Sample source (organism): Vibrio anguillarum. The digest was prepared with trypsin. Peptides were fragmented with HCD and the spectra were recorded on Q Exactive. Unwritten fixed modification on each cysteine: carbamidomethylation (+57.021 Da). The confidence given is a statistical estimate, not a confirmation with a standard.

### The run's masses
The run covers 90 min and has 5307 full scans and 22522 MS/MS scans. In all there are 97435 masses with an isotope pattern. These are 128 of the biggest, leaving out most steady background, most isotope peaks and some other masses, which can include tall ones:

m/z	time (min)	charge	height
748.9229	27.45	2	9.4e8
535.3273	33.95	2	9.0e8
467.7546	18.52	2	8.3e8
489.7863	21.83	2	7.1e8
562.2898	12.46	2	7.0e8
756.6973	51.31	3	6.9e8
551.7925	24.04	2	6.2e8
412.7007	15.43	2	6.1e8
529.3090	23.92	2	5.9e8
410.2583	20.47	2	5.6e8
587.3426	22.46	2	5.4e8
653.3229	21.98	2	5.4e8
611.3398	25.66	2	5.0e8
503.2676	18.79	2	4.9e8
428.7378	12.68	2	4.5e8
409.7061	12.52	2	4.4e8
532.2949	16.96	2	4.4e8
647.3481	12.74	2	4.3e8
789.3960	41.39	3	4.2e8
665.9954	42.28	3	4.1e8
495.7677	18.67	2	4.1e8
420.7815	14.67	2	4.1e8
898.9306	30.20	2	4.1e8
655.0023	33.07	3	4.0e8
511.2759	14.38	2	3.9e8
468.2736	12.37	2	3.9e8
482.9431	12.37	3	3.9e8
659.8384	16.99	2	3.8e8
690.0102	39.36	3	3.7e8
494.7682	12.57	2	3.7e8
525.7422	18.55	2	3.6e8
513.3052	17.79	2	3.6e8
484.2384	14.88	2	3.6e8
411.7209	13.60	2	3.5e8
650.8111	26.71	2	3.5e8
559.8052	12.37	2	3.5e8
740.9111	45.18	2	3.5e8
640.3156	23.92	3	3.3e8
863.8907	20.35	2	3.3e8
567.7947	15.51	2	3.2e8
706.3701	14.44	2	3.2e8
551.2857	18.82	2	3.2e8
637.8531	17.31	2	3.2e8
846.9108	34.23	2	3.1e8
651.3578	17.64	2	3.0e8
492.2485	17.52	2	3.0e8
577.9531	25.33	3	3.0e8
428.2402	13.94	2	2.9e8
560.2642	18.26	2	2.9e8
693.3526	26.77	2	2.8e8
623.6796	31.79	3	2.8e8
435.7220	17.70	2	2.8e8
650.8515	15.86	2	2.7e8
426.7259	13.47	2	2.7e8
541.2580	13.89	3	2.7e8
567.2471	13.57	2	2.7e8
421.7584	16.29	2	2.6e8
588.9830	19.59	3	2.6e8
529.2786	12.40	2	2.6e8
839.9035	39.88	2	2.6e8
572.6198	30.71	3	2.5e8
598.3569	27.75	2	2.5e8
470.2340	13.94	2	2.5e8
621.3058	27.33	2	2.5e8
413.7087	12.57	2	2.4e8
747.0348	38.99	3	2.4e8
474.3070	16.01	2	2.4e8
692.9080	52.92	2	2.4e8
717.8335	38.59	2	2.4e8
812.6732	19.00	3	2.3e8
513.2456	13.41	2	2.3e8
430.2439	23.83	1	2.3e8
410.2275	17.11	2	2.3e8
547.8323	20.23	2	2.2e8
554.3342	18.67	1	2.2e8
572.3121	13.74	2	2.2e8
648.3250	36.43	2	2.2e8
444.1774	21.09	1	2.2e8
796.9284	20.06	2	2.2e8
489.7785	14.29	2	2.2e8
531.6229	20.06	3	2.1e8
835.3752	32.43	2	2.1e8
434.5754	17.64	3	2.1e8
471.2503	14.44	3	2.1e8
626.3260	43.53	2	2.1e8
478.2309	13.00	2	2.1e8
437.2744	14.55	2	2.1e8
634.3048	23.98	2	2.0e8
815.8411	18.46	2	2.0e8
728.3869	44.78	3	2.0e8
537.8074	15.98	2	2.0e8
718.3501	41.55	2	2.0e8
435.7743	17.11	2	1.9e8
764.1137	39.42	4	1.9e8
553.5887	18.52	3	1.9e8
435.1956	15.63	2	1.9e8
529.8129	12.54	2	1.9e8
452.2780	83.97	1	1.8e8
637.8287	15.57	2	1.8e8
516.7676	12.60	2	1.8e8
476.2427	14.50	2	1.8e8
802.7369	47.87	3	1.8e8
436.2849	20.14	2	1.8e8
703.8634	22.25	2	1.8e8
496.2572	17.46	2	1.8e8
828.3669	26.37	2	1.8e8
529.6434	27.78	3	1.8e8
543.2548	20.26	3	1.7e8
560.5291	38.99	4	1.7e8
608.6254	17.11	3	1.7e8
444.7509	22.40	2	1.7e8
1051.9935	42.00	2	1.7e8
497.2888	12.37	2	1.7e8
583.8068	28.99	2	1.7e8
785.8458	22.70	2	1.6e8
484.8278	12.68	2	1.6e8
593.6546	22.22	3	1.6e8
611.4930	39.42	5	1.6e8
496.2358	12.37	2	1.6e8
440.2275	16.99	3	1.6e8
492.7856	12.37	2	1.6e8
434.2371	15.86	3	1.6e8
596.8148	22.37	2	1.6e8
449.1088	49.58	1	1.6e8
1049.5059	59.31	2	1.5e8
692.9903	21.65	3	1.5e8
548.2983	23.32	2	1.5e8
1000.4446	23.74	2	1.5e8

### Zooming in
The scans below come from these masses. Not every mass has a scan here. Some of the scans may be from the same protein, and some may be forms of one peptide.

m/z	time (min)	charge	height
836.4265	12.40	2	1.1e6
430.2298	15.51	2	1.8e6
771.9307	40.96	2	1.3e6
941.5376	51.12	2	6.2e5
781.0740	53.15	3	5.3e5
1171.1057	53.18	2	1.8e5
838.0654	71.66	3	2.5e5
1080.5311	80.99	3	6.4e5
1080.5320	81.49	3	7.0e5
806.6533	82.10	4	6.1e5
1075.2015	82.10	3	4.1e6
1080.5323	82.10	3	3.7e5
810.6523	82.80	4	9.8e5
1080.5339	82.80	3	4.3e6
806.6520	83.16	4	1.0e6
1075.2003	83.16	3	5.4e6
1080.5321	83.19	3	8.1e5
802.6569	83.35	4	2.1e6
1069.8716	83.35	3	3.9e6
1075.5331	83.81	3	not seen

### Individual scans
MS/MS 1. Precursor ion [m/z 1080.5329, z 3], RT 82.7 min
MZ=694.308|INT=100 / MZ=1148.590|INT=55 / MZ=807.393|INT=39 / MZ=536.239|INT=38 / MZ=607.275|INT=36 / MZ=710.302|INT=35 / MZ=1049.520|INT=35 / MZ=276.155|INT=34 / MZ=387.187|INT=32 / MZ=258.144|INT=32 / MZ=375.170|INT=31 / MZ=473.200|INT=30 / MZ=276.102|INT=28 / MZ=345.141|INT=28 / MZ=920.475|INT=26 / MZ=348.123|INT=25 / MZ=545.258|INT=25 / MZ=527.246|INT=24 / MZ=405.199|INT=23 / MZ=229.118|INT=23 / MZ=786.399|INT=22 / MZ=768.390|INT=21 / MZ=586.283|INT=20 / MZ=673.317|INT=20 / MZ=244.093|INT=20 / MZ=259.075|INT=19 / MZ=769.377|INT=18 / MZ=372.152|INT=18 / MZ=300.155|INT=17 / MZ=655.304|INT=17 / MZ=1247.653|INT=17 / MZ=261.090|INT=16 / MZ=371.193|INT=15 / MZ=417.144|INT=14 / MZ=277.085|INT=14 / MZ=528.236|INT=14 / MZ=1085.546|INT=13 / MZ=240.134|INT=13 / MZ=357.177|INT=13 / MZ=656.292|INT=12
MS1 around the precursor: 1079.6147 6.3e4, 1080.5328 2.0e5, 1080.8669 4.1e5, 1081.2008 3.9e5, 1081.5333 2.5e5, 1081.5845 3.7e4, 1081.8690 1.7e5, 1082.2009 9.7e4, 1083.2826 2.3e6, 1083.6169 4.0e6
Top candidate: SITNEQILDAVAEM[Oxidation]SVM[Oxidation]QVVELISAMEEK [99%]
Protein: Large ribosomal subunit protein bL12 (rplL, A0A191W0Z4)
Assignments: y2 276.155 | y3 405.199 | y4 536.239 | y5 607.275 | y6 694.308 | y7 807.393 | y8 920.475 | y9 1049.520 | y10 1148.590 | y11 1247.653 | b5 545.258 | b6 673.317 | b7 786.399 | b10 1085.546 | y2-H2O 258.144 | y3-H2O 387.187 | b5-H2O 527.246 | b6-H2O 655.304 | b6-NH3 656.292 | b7-H2O 768.390 | b7-NH3 769.377 | internal LD 229.118 | internal NE 244.093 | internal EM[Oxidation]-H2O 259.075 | internal ME 261.090 | internal M[Oxidation]Q 276.102 | internal EM[Oxidation] 277.085 | internal LDA 300.155 | internal TNE 345.141 | internal AEM[Oxidation] 348.123 | internal DAVA 357.177 | internal EQI 371.193 | internal NEQ 372.152 | internal VM[Oxidation]Q 375.170 | internal TNEQ 473.200

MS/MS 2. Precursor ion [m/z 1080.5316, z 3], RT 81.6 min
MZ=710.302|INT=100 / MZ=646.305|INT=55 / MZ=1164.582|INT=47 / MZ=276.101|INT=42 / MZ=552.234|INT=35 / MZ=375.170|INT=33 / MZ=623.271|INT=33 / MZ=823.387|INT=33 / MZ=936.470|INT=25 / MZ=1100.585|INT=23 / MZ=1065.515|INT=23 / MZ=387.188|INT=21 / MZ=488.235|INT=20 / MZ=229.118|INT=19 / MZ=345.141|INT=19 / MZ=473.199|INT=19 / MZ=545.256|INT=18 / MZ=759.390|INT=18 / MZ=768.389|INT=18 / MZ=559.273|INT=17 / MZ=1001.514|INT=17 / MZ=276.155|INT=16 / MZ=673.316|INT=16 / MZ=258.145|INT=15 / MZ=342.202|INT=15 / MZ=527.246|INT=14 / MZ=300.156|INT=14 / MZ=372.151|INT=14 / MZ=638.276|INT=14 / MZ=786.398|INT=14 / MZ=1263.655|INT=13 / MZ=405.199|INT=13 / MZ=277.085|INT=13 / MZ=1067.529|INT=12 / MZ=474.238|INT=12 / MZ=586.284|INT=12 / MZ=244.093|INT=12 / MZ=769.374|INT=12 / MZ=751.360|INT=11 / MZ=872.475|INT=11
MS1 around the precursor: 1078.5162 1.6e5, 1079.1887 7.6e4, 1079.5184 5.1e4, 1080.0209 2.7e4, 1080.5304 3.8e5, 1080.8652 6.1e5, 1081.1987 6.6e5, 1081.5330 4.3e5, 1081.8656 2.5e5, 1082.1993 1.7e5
The same precursor as scan 1. A modification may sit on another residue here, which would move the fragments between the two sites. The peaks in common include that scan's b5, b6, b7, y2 and y3.
Top candidate: SITNEQILDAVAEMSVM[Oxidation]QVVELISAM[Oxidation]EEK [50%] or SITNEQILDAVAEM[Oxidation]SVMQVVELISAM[Oxidation]EEK [35%]
Protein: Large ribosomal subunit protein bL12 (rplL, A0A191W0Z4)
Assignments, assuming the first: y2 276.155 | y3 405.199 | y4 552.234 | y5 623.271 | y6 710.302 | y7 823.387 | y8 936.470 | y9 1065.515 | y10 1164.582 | y11 1263.655 | b5 545.256 | b6 673.316 | b7 786.398 | y2-H2O 258.145 | y3-H2O 387.188 | y4-CH4SO 488.235 | y5-CH4SO 559.273 | y6-CH4SO 646.305 | y7-CH4SO 759.390 | y8-CH4SO 872.475 | y9-CH4SO 1001.514 | y10-CH4SO 1100.585 | b5-H2O 527.246 | b7-H2O 768.389 | b7-NH3 769.374 | b10-H2O 1067.529 | internal LD 229.118 | internal NE 244.093 | internal M[Oxidation]Q 276.101 | internal M[Oxidation]E 277.085 | internal LDA 300.156 | internal ILD 342.202 | internal TNE 345.141 | internal NEQ 372.151 | internal VM[Oxidation]Q 375.170 | internal TNEQ 473.199 | internal VM[Oxidation]QV 474.238

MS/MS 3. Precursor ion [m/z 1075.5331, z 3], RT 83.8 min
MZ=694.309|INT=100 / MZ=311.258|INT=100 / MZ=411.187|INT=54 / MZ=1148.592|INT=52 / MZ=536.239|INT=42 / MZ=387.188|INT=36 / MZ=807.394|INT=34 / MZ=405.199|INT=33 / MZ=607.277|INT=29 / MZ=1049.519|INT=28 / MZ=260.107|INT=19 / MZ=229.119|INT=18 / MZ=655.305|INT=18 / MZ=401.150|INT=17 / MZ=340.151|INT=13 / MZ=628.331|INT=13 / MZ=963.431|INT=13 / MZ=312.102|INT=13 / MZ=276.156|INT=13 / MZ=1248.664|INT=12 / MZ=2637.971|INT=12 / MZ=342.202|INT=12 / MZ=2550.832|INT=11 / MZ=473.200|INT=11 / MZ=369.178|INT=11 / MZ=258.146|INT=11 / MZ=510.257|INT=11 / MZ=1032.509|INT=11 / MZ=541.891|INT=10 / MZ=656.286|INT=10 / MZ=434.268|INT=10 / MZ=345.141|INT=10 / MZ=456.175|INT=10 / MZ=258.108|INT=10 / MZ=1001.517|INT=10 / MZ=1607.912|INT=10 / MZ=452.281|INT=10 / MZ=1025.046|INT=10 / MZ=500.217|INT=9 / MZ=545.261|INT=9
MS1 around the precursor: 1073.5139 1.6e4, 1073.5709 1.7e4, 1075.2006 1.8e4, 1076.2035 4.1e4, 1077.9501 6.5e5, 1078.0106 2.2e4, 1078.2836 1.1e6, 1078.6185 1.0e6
Top candidate: SITNEQILDAVAEMSVM[Oxidation]QVVELISAMEEK via the M+1 peak [60%] or SITNEQILDAVAEM[Oxidation]SVMQVVELISAMEEK via the M+1 peak [30%]
Protein: Large ribosomal subunit protein bL12 (rplL, A0A191W0Z4)
Assignments, assuming the first: y2 276.156 | y3 405.199 | y4 536.239 | y5 607.277 | y6 694.309 | y7 807.394 | y9 1049.519 | y10 1148.592 | b5 545.261 | y2-H2O 258.146 | y3-H2O 387.188 | y4-NH3++ 260.107 | b6-H2O 655.305 | b6-NH3 656.286 | internal LD 229.119 | internal EQ 258.108 | internal ILD 342.202 | internal TNE 345.141 | internal TNEQ 473.200

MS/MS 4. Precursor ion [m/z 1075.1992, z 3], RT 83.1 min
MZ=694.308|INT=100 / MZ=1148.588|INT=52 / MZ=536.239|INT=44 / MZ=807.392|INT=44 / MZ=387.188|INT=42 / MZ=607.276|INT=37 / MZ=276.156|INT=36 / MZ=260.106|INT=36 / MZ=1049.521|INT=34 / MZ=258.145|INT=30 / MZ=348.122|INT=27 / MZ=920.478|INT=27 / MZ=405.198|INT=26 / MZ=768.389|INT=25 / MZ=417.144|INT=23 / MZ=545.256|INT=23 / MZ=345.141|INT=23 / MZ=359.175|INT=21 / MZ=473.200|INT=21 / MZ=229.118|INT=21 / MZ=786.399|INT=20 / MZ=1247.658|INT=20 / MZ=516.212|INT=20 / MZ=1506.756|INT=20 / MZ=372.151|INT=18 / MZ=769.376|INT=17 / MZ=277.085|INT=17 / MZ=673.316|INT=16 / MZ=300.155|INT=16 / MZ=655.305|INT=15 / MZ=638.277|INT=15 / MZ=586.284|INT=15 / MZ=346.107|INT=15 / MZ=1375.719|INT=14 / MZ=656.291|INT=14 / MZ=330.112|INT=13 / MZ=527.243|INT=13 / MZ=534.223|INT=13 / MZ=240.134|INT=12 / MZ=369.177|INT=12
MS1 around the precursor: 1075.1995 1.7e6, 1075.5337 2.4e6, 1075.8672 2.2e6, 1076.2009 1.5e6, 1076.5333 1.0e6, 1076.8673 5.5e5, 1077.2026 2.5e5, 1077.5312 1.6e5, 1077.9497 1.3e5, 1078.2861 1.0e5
Against scan 1, the neutral mass is about 16.00 Da lighter. Recurring here: that scan's y4, y5, y6, y7, y8, y9, y10 and y11.
Top candidate: SITNEQILDAVAEM[Oxidation]SVMQVVELISAMEEK [90%] or SITNEQILDAVAEMSVM[Oxidation]QVVELISAMEEK [5%]
Protein: Large ribosomal subunit protein bL12 (rplL, A0A191W0Z4)
Assignments, assuming the first: y2 276.156 | y3 405.198 | y4 536.239 | y5 607.276 | y6 694.308 | y7 807.392 | y8 920.478 | y9 1049.521 | y10 1148.588 | y11 1247.658 | y12 1375.719 | y13 1506.756 | b5 545.256 | b6 673.316 | b7 786.399 | y2-H2O 258.145 | y3-H2O 387.188 | y4-NH3++ 260.106 | b5-H2O 527.243 | b6-H2O 655.305 | b6-NH3 656.291 | b7-H2O 768.389 | b7-NH3 769.376 | internal LD 229.118 | internal EM[Oxidation] 277.085 | internal LDA 300.155 | internal AEM[Oxidation]-H2O 330.112 | internal TNE 345.141 | internal AEM[Oxidation] 348.122 | internal VMQ 359.175 | internal NEQ 372.151 | internal TNEQ 473.200

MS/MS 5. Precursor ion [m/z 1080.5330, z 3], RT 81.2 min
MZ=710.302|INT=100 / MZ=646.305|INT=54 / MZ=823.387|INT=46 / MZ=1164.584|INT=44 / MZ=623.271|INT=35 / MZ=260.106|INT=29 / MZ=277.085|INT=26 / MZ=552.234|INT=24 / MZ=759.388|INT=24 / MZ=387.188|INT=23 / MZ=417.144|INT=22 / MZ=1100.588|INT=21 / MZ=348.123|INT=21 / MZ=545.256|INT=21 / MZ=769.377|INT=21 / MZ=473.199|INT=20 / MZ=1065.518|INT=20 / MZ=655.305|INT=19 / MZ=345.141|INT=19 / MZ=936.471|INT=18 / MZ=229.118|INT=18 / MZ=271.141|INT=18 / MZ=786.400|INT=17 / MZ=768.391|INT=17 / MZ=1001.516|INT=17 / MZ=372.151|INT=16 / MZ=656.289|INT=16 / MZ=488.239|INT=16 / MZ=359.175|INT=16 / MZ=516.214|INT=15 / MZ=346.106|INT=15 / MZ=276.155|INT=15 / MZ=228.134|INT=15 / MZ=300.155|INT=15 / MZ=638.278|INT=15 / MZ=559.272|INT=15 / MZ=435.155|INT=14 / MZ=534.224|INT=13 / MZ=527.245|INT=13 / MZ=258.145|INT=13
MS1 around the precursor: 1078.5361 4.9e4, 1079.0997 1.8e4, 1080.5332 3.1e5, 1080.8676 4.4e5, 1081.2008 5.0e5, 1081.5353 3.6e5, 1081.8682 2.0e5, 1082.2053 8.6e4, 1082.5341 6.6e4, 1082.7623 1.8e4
Same precursor as scan 1. A modification may sit on another residue here, which would move the fragments between the two sites. Shared peaks include that scan's b5, b7 and y2.
Top candidate: SITNEQILDAVAEMSVM[Oxidation]QVVELISAM[Oxidation]EEK [55%] or SITNEQILDAVAEM[Oxidation]SVMQVVELISAM[Oxidation]EEK [35%]
Protein: Large ribosomal subunit protein bL12 (rplL, A0A191W0Z4)
Assignments, assuming the first: y2 276.155 | y4 552.234 | y5 623.271 | y6 710.302 | y7 823.387 | y8 936.471 | y9 1065.518 | y10 1164.584 | b5 545.256 | b7 786.400 | y2-H2O 258.145 | y3-H2O 387.188 | y4-CH4SO 488.239 | y4-H2O 534.224 | y5-CH4SO 559.272 | y6-CH4SO 646.305 | y7-CH4SO 759.388 | y9-CH4SO 1001.516 | y10-CH4SO 1100.588 | b5-H2O 527.245 | b6-H2O 655.305 | b6-NH3 656.289 | b7-H2O 768.391 | b7-NH3 769.377 | internal QV 228.134 | internal LD 229.118 | internal M[Oxidation]E 277.085 | internal LDA 300.155 | internal TNE 345.141 | internal EMS 348.123 | internal NEQ 372.151 | internal SAM[Oxidation]E 435.155 | internal TNEQ 473.199

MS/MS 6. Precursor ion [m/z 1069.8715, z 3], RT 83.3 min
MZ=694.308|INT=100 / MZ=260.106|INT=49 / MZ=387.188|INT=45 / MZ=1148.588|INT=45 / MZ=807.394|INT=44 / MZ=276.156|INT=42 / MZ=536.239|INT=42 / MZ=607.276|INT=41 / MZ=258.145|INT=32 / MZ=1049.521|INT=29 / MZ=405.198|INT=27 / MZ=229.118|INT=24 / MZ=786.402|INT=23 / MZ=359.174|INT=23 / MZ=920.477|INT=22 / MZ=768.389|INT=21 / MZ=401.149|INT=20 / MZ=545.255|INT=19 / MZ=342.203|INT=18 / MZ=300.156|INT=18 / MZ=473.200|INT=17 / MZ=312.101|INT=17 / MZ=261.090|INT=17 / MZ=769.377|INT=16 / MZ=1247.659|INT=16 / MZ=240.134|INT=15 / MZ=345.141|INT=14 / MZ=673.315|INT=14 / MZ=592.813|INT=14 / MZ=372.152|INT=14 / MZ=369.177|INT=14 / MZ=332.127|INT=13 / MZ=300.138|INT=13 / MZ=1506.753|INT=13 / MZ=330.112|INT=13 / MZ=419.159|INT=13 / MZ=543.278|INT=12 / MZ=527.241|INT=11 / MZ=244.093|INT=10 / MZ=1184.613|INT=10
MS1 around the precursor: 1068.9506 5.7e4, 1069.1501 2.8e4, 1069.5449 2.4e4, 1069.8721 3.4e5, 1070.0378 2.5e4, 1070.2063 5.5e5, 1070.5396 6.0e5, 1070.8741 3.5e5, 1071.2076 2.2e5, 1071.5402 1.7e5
Relative to scan 4, this peptide measures about 15.98 Da lighter. Shared peaks include scan 4's y5, y6, y7, y8, y9, y10, y11 and y13.
Top candidate: SITNEQILDAVAEMSVMQVVELISAMEEK [99%]
Protein: Large ribosomal subunit protein bL12 (rplL, A0A191W0Z4)
Assignments: y2 276.156 | y3 405.198 | y4 536.239 | y5 607.276 | y6 694.308 | y7 807.394 | y8 920.477 | y9 1049.521 | y10 1148.588 | y11 1247.659 | y13 1506.753 | b5 545.255 | b6 673.315 | b7 786.402 | b11 1184.613 | y2-H2O 258.145 | y3-H2O 387.188 | y4-NH3++ 260.106 | b5-H2O 527.241 | b7-H2O 768.389 | b7-NH3 769.377 | internal LD 229.118 | internal NE 244.093 | internal EM 261.090 | internal LDA 300.156 | internal AEM 332.127 | internal ILD 342.203 | internal TNE 345.141 | internal VMQ 359.174 | internal NEQ 372.152 | internal AEMS 419.159 | internal TNEQ 473.200

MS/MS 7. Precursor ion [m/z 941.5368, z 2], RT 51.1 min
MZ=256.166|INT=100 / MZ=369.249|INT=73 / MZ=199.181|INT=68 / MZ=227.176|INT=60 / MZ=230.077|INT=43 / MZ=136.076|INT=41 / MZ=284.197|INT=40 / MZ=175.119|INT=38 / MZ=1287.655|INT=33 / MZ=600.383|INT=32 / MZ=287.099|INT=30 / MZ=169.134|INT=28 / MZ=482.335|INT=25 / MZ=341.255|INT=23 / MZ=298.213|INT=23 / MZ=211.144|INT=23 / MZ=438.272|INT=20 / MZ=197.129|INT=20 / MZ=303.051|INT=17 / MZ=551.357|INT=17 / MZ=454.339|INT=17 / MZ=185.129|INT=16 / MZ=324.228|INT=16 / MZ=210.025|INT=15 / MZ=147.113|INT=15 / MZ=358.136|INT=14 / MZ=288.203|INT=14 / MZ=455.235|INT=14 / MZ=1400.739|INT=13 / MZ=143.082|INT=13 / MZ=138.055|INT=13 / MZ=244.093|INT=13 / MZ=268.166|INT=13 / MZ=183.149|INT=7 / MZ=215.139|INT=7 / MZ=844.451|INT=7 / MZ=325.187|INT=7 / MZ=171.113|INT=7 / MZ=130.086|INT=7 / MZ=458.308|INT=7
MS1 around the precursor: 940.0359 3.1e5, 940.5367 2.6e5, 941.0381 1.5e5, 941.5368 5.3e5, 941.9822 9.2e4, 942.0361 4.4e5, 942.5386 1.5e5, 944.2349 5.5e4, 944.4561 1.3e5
Top candidate: AAILLLSLNEEDAAGIIR [99%]
Protein: Flagellar motor switch protein FliG (fliG, A0A1Q1P0V7)
Assignments: y1 175.119 | y2 288.203 | y4 458.308 | y6 600.383 | y8 844.451 | y12 1287.655 | y13 1400.739 | b2 143.082 | b3 256.166 | b4 369.249 | b5 482.335 | a4 341.255 | a5 454.339 | internal GII 284.197 | internal AIL 298.213

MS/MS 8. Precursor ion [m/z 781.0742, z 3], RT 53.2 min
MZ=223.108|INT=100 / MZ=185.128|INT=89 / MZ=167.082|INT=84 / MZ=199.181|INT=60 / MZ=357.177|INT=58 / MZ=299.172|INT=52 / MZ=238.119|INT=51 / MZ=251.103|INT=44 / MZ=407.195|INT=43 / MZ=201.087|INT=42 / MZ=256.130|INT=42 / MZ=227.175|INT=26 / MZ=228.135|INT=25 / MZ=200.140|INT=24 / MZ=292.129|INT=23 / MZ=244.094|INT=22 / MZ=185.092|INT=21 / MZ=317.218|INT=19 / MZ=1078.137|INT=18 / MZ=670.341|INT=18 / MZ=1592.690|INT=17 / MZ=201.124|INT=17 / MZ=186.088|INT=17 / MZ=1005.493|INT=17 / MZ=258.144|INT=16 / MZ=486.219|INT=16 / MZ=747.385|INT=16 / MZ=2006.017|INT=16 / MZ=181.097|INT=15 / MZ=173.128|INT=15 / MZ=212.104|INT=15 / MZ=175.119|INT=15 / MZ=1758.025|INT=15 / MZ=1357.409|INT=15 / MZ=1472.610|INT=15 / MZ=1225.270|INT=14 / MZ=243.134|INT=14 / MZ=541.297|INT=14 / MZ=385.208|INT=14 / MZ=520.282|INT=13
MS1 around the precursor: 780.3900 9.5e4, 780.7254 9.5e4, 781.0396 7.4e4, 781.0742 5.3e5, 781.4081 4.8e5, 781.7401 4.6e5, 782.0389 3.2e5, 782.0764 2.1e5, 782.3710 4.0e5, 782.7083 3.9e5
Top candidate: IANLEEVQPSALAELNEIMEK [90%]
Protein: Flagellar motor switch protein FliG (fliG, A0A1Q1P0V7)
Assignments: y3 407.195 | y4 520.282 | y8 1005.493 | b2 185.128 | b3 299.172 | b5 541.297 | b6 670.341 | y2-H2O 258.144 | internal PSA-H2O 238.119 | internal PSA 256.130 | internal NLE 357.177 | internal ALAE 385.208 | internal NLEE 486.219

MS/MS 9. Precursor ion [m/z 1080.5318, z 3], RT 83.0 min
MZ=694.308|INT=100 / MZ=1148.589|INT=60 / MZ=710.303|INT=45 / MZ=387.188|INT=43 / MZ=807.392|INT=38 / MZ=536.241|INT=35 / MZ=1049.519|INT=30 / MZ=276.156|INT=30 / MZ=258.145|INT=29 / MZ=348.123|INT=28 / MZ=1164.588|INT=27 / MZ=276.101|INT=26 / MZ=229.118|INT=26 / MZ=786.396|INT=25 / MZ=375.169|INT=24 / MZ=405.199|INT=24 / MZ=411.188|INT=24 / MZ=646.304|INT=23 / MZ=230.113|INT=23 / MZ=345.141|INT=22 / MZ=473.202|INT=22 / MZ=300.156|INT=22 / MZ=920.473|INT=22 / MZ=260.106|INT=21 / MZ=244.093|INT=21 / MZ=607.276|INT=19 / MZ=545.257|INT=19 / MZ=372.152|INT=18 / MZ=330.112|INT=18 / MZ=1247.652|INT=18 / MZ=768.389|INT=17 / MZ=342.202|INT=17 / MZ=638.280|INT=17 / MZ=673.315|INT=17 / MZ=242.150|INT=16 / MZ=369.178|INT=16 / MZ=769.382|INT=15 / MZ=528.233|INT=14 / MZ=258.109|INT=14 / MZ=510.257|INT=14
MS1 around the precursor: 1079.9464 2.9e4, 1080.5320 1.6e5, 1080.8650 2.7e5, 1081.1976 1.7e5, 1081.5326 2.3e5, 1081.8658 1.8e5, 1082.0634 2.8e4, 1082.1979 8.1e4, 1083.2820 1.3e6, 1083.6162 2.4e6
Same precursor as scan 1 and at about the same time. Shared peaks include scan 1's y4, y5, y6, y7, y8, y9, y10 and y11.
Top candidate: SITNEQILDAVAEM[Oxidation]SVM[Oxidation]QVVELISAMEEK [90%]
Protein: Large ribosomal subunit protein bL12 (rplL, A0A191W0Z4)
Assignments: y2 276.156 | y3 405.199 | y4 536.241 | y5 607.276 | y6 694.308 | y7 807.392 | y8 920.473 | y9 1049.519 | y10 1148.589 | y11 1247.652 | b5 545.257 | b6 673.315 | b7 786.396 | y2-H2O 258.145 | y3-H2O 387.188 | y4-NH3++ 260.106 | b5-NH3 528.233 | b7-H2O 768.389 | internal LD 229.118 | internal EQ-CO 230.113 | internal QI 242.150 | internal NE 244.093 | internal EQ 258.109 | internal M[Oxidation]Q 276.101 | internal LDA 300.156 | internal AEM[Oxidation]-H2O 330.112 | internal ILD 342.202 | internal TNE 345.141 | internal AEM[Oxidation] 348.123 | internal NEQ 372.152 | internal VM[Oxidation]Q 375.169 | internal TNEQ 473.202

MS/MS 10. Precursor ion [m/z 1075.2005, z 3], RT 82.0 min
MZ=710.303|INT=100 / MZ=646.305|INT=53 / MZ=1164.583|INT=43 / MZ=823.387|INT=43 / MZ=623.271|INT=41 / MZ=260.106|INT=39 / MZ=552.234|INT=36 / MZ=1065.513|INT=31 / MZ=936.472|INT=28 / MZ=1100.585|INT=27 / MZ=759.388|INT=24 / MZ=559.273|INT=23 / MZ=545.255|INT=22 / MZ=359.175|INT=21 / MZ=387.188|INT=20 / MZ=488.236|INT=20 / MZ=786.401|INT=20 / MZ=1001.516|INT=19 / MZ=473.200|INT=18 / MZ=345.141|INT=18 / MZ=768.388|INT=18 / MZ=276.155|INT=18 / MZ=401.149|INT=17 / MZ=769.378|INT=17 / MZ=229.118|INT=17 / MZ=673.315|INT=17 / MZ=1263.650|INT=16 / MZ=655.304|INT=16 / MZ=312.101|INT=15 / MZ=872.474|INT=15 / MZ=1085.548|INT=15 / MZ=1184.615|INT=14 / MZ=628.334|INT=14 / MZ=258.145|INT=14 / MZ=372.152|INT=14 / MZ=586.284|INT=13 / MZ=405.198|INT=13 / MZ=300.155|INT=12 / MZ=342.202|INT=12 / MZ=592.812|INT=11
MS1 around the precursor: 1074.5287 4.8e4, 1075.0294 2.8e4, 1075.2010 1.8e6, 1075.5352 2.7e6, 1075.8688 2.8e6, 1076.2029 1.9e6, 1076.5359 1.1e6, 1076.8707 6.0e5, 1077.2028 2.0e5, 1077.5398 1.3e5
The same precursor as scan 4. A modification may sit on another residue here, which would move the fragments between the two sites. The peaks in common include scan 4's b5, b6, b7, y2 and y3.
Top candidate: SITNEQILDAVAEMSVMQVVELISAM[Oxidation]EEK [99%]
Protein: Large ribosomal subunit protein bL12 (rplL, A0A191W0Z4)
Assignments: y2 276.155 | y3 405.198 | y4 552.234 | y5 623.271 | y6 710.303 | y7 823.387 | y8 936.472 | y9 1065.513 | y10 1164.583 | y11 1263.650 | b5 545.255 | b6 673.315 | b7 786.401 | b10 1085.548 | b11 1184.615 | y2-H2O 258.145 | y3-H2O 387.188 | y4-CH4SO 488.236 | y5-CH4SO 559.273 | y6-CH4SO 646.305 | y7-CH4SO 759.388 | y8-CH4SO 872.474 | y9-CH4SO 1001.516 | y10-CH4SO 1100.585 | b6-H2O 655.304 | b7-H2O 768.388 | b7-NH3 769.378 | internal LD 229.118 | internal MQ 260.106 | internal LDA 300.155 | internal ILD 342.202 | internal TNE 345.141 | internal VMQ 359.175 | internal NEQ 372.152 | internal TNEQ 473.200

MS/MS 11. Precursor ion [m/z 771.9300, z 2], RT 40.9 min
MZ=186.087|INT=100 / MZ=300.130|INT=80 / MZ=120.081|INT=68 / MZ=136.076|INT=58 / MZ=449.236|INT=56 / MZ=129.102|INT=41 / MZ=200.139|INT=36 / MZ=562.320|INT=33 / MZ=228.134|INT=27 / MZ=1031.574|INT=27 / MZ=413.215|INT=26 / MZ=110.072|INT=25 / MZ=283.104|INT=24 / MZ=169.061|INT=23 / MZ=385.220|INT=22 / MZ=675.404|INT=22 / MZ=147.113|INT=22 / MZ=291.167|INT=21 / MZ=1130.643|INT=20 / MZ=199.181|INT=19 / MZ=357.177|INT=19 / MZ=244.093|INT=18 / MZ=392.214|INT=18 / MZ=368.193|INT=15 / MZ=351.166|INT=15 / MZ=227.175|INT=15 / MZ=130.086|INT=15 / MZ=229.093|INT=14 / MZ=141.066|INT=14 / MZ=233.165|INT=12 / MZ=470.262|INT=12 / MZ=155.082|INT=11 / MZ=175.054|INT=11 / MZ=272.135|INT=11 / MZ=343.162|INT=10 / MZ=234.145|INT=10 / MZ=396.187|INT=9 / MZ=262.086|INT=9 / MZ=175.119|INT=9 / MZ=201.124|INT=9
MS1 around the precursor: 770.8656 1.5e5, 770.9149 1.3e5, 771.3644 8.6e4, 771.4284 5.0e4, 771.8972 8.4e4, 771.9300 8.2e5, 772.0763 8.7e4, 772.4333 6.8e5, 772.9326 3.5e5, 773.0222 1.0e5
Top candidate: ANNLVDQILLGTGSK [99%]
Protein: Flagellar motor switch protein FliG (fliG, A0A1Q1P0V7)
Assignments: y1 147.113 | y2 234.145 | y3 291.167 | y4 392.214 | y5 449.236 | y6 562.320 | y7 675.404 | y10 1031.574 | y11 1130.643 | b2 186.087 | b3 300.130 | b4 413.215 | y1-H2O 129.102 | y1-NH3 130.086 | b2-NH3 169.061 | b3-NH3 283.104 | b4-NH3 396.187 | a3 272.135 | a4 385.220 | internal IL-CO 199.181 | internal NL-CO 200.139 | internal IL 227.175 | internal NL 228.134 | internal NN 229.093 | internal DQ 244.093 | internal VDQ 343.162 | internal DQI 357.177 | internal DQIL 470.262

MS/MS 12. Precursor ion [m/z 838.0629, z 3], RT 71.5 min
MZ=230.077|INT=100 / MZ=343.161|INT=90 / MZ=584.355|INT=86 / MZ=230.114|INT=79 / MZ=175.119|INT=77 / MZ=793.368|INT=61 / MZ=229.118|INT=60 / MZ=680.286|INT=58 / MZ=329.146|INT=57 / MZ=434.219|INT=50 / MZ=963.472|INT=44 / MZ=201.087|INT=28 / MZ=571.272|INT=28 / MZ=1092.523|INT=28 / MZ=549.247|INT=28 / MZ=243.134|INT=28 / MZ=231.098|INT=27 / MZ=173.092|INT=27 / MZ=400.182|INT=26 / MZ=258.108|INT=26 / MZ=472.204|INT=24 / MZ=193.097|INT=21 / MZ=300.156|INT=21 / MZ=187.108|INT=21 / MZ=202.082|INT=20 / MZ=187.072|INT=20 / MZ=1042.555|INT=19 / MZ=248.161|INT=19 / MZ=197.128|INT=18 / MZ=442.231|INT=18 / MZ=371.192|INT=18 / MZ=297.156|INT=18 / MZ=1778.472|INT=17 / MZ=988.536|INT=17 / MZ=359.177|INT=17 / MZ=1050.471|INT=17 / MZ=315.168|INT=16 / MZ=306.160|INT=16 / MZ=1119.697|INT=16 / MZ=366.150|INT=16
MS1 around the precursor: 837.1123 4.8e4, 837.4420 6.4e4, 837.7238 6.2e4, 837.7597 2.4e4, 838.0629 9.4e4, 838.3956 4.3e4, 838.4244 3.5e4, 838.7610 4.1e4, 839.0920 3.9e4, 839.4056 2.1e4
Top candidate: AAADIMNYLDNNIEGILMDQMR via the M+1 peak [40%] or AAADIMNYLDNNLEGLLMDQMR via the M+1 peak [40%]
Protein: Flagellar motor switch protein FliG (fliG, A0A1Q1P0V7)
Assignments, assuming the first: y1 175.119 | y2 306.160 | y3 434.219 | y4 549.247 | y5 680.286 | y6 793.368 | y9 1092.523 | b4 329.146 | b5 442.231 | internal AAD 258.108 | internal ADI 300.156 | internal LDN 343.161 | internal IMN 359.177 | internal AADI 371.192

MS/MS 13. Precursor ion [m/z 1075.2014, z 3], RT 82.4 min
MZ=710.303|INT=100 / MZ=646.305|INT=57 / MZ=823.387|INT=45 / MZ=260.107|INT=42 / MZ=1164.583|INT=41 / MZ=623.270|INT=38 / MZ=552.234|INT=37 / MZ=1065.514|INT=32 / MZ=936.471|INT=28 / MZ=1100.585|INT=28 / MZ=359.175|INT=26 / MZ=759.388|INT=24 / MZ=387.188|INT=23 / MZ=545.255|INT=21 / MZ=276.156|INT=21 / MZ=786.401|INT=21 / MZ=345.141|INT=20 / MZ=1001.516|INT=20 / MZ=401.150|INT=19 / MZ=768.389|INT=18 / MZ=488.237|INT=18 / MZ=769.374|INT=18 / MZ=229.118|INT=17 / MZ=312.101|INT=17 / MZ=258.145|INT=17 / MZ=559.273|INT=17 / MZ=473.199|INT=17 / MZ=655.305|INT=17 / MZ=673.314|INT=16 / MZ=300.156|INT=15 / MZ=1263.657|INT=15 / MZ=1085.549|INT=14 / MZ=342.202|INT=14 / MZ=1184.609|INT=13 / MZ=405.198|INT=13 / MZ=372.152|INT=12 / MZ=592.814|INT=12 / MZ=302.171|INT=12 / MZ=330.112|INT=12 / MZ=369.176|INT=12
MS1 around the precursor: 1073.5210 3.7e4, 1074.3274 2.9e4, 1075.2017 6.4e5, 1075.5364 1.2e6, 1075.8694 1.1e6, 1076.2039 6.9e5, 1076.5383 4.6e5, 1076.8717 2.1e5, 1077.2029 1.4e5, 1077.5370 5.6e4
The same precursor as scan 10 and at about the same time. The peaks in common include that scan's y4, y5, y6, y7, y8, y9, y10 and y11.
Top candidate: SITNEQILDAVAEMSVMQVVELISAM[Oxidation]EEK [99%]
Protein: Large ribosomal subunit protein bL12 (rplL, A0A191W0Z4)
Assignments: y2 276.156 | y3 405.198 | y4 552.234 | y5 623.270 | y6 710.303 | y7 823.387 | y8 936.471 | y9 1065.514 | y10 1164.583 | y11 1263.657 | b3 302.171 | b5 545.255 | b6 673.314 | b7 786.401 | b10 1085.549 | b11 1184.609 | y2-H2O 258.145 | y3-H2O 387.188 | y4-CH4SO 488.237 | y5-CH4SO 559.273 | y6-CH4SO 646.305 | y7-CH4SO 759.388 | y9-CH4SO 1001.516 | y10-CH4SO 1100.585 | b6-H2O 655.305 | b7-H2O 768.389 | b7-NH3 769.374 | internal LD 229.118 | internal MQ 260.107 | internal LDA 300.156 | internal ILD 342.202 | internal TNE 345.141 | internal VMQ 359.175 | internal NEQ 372.152 | internal TNEQ 473.199

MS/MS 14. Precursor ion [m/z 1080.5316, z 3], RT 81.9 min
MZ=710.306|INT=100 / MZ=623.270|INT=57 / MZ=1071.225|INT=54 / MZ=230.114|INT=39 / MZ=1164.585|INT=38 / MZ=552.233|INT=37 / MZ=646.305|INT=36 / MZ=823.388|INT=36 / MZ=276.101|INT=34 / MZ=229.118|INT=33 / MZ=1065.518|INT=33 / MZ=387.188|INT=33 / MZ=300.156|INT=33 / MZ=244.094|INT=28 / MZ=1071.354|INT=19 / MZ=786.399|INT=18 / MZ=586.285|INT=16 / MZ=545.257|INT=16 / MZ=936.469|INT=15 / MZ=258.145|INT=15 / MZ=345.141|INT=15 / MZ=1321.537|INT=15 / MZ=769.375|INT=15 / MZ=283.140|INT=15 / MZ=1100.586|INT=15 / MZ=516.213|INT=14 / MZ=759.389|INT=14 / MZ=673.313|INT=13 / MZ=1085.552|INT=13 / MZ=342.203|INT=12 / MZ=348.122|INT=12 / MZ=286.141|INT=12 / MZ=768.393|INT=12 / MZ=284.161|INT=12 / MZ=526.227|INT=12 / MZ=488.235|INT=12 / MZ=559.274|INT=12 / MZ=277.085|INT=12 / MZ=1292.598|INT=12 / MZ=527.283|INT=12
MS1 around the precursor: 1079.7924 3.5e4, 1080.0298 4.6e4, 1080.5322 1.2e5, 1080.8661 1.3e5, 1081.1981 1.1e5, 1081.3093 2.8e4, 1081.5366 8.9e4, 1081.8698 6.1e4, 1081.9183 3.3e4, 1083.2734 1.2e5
The same precursor as scan 9. A modification may sit on another residue here, which would move the fragments between the two sites. The peaks in common include that scan's b5, b6 and b7.
Top candidate: SITNEQILDAVAEMSVM[Oxidation]QVVELISAM[Oxidation]EEK [60%] or SITNEQILDAVAEM[Oxidation]SVMQVVELISAM[Oxidation]EEK [30%]
Protein: Large ribosomal subunit protein bL12 (rplL, A0A191W0Z4)
Assignments, assuming the first: y4 552.233 | y5 623.270 | y6 710.306 | y7 823.388 | y8 936.469 | y9 1065.518 | y10 1164.585 | b5 545.257 | b6 673.313 | b7 786.399 | b10 1085.552 | y2-H2O 258.145 | y3-H2O 387.188 | y4-CH4SO 488.235 | y5-CH4SO 559.274 | y6-CH4SO 646.305 | y7-CH4SO 759.389 | y10-CH4SO 1100.586 | b3-H2O 284.161 | b7-H2O 768.393 | b7-NH3 769.375 | internal LD 229.118 | internal NE 244.094 | internal M[Oxidation]Q 276.101 | internal M[Oxidation]E 277.085 | internal DAV 286.141 | internal LDA 300.156 | internal ILD 342.203 | internal TNE 345.141 | internal EMS 348.122

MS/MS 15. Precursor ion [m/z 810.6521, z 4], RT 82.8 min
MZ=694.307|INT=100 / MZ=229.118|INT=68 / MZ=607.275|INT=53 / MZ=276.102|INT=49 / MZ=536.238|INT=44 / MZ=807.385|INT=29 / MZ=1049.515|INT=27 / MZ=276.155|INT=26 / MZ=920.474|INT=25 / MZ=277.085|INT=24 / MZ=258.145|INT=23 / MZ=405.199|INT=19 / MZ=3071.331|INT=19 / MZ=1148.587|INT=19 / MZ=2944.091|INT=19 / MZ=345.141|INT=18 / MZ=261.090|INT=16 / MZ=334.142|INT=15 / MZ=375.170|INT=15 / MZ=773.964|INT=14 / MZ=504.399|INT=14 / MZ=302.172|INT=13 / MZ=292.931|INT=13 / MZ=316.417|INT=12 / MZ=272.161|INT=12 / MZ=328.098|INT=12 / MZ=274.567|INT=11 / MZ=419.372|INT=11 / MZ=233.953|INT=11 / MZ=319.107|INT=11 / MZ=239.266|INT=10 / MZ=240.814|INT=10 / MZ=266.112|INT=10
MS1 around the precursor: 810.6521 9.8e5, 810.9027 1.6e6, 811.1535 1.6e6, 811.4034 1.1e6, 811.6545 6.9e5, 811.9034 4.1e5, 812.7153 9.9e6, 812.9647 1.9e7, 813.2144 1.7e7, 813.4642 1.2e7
Same neutral mass as scan 1, in a different charge state and at about the same time. Shared peaks include scan 1's y3, y4, y5, y6, y7, y8, y9 and y10.
Top candidate: SITNEQILDAVAEM[Oxidation]SVM[Oxidation]QVVELISAMEEK [90%]
Protein: Large ribosomal subunit protein bL12 (rplL, A0A191W0Z4)
Assignments: y2 276.155 | y3 405.199 | y4 536.238 | y5 607.275 | y6 694.307 | y7 807.385 | y8 920.474 | y9 1049.515 | y10 1148.587 | b3 302.172 | y2-H2O 258.145 | internal LD 229.118 | internal ME 261.090 | internal ISA 272.161 | internal M[Oxidation]Q 276.102 | internal EM[Oxidation] 277.085 | internal M[Oxidation]SV 334.142 | internal TNE 345.141 | internal VM[Oxidation]Q 375.170

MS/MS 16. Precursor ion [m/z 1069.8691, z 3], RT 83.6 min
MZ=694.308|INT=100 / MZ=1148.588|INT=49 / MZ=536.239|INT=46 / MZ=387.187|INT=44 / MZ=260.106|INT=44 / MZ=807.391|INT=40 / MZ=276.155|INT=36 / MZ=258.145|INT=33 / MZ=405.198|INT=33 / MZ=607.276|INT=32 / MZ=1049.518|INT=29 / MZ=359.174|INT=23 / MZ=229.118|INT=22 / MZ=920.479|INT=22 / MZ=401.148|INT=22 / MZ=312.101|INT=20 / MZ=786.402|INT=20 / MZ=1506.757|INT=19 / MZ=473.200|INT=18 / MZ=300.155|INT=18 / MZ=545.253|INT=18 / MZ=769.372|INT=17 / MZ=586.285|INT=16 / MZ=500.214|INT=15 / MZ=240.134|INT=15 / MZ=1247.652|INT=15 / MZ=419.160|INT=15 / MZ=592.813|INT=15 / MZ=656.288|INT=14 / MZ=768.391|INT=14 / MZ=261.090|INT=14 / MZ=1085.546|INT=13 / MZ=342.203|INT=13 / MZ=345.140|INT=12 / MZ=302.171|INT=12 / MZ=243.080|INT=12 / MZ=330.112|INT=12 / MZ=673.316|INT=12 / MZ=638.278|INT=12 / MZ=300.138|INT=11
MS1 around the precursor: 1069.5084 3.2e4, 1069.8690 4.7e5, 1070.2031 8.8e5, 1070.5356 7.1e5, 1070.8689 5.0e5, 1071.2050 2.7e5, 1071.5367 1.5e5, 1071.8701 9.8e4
Same precursor as scan 6 and at about the same time. Shared peaks include that scan's y5, y6, y7, y8, y9, y10, y11 and y13.
Top candidate: SITNEQILDAVAEMSVMQVVELISAMEEK [99%]
Protein: Large ribosomal subunit protein bL12 (rplL, A0A191W0Z4)
Assignments: y2 276.155 | y3 405.198 | y4 536.239 | y5 607.276 | y6 694.308 | y7 807.391 | y8 920.479 | y9 1049.518 | y10 1148.588 | y11 1247.652 | y13 1506.757 | b3 302.171 | b5 545.253 | b6 673.316 | b7 786.402 | b10 1085.546 | y2-H2O 258.145 | y3-H2O 387.187 | y4-NH3++ 260.106 | b6-NH3 656.288 | b7-H2O 768.391 | b7-NH3 769.372 | internal LD 229.118 | internal EM-H2O 243.080 | internal EM 261.090 | internal LDA 300.155 | internal ILD 342.203 | internal TNE 345.140 | internal VMQ 359.174 | internal AEMS 419.160 | internal TNEQ 473.200

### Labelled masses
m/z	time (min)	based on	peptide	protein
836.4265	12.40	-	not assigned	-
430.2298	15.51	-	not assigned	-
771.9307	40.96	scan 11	ANNLVDQILLGTGSK	fliG
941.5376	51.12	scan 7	AAILLLSLNEEDAAGIIR	fliG
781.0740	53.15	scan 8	IANLEEVQPSALAELNEIMEK	fliG
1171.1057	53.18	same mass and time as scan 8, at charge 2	IANLEEVQPSALAELNEIMEK	fliG
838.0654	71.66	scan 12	AAADIMNYLDNNIEGILMDQMR via the M+1 peak (I or L uncertain)	fliG
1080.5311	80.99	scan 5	SITNEQILDAVAEMSVM[Oxidation]QVVELISAM[Oxidation]EEK (site uncertain)	rplL
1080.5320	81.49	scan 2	SITNEQILDAVAEMSVM[Oxidation]QVVELISAM[Oxidation]EEK (site uncertain)	rplL
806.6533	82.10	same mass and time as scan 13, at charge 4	SITNEQILDAVAEMSVMQVVELISAM[Oxidation]EEK	rplL
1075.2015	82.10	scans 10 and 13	SITNEQILDAVAEMSVMQVVELISAM[Oxidation]EEK	rplL
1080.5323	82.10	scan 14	SITNEQILDAVAEMSVM[Oxidation]QVVELISAM[Oxidation]EEK (site uncertain)	rplL
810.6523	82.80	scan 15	SITNEQILDAVAEM[Oxidation]SVM[Oxidation]QVVELISAMEEK	rplL
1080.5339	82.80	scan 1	SITNEQILDAVAEM[Oxidation]SVM[Oxidation]QVVELISAMEEK	rplL
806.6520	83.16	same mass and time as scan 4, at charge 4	SITNEQILDAVAEM[Oxidation]SVMQVVELISAMEEK (site uncertain)	rplL
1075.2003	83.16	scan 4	SITNEQILDAVAEM[Oxidation]SVMQVVELISAMEEK (site uncertain)	rplL
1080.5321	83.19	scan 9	SITNEQILDAVAEM[Oxidation]SVM[Oxidation]QVVELISAMEEK	rplL
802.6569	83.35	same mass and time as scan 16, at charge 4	SITNEQILDAVAEMSVMQVVELISAMEEK	rplL
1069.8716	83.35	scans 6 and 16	SITNEQILDAVAEMSVMQVVELISAMEEK	rplL
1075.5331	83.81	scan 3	SITNEQILDAVAEMSVM[Oxidation]QVVELISAMEEK via the M+1 peak (site uncertain)	rplL

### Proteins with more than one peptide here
- Scans 7, 8, 11 and 12: 4 peptides of Flagellar motor switch protein FliG (fliG, A0A1Q1P0V7). These scans cover residues 28-45, 108-122, 178-198 and 216-237 of its 349 residues.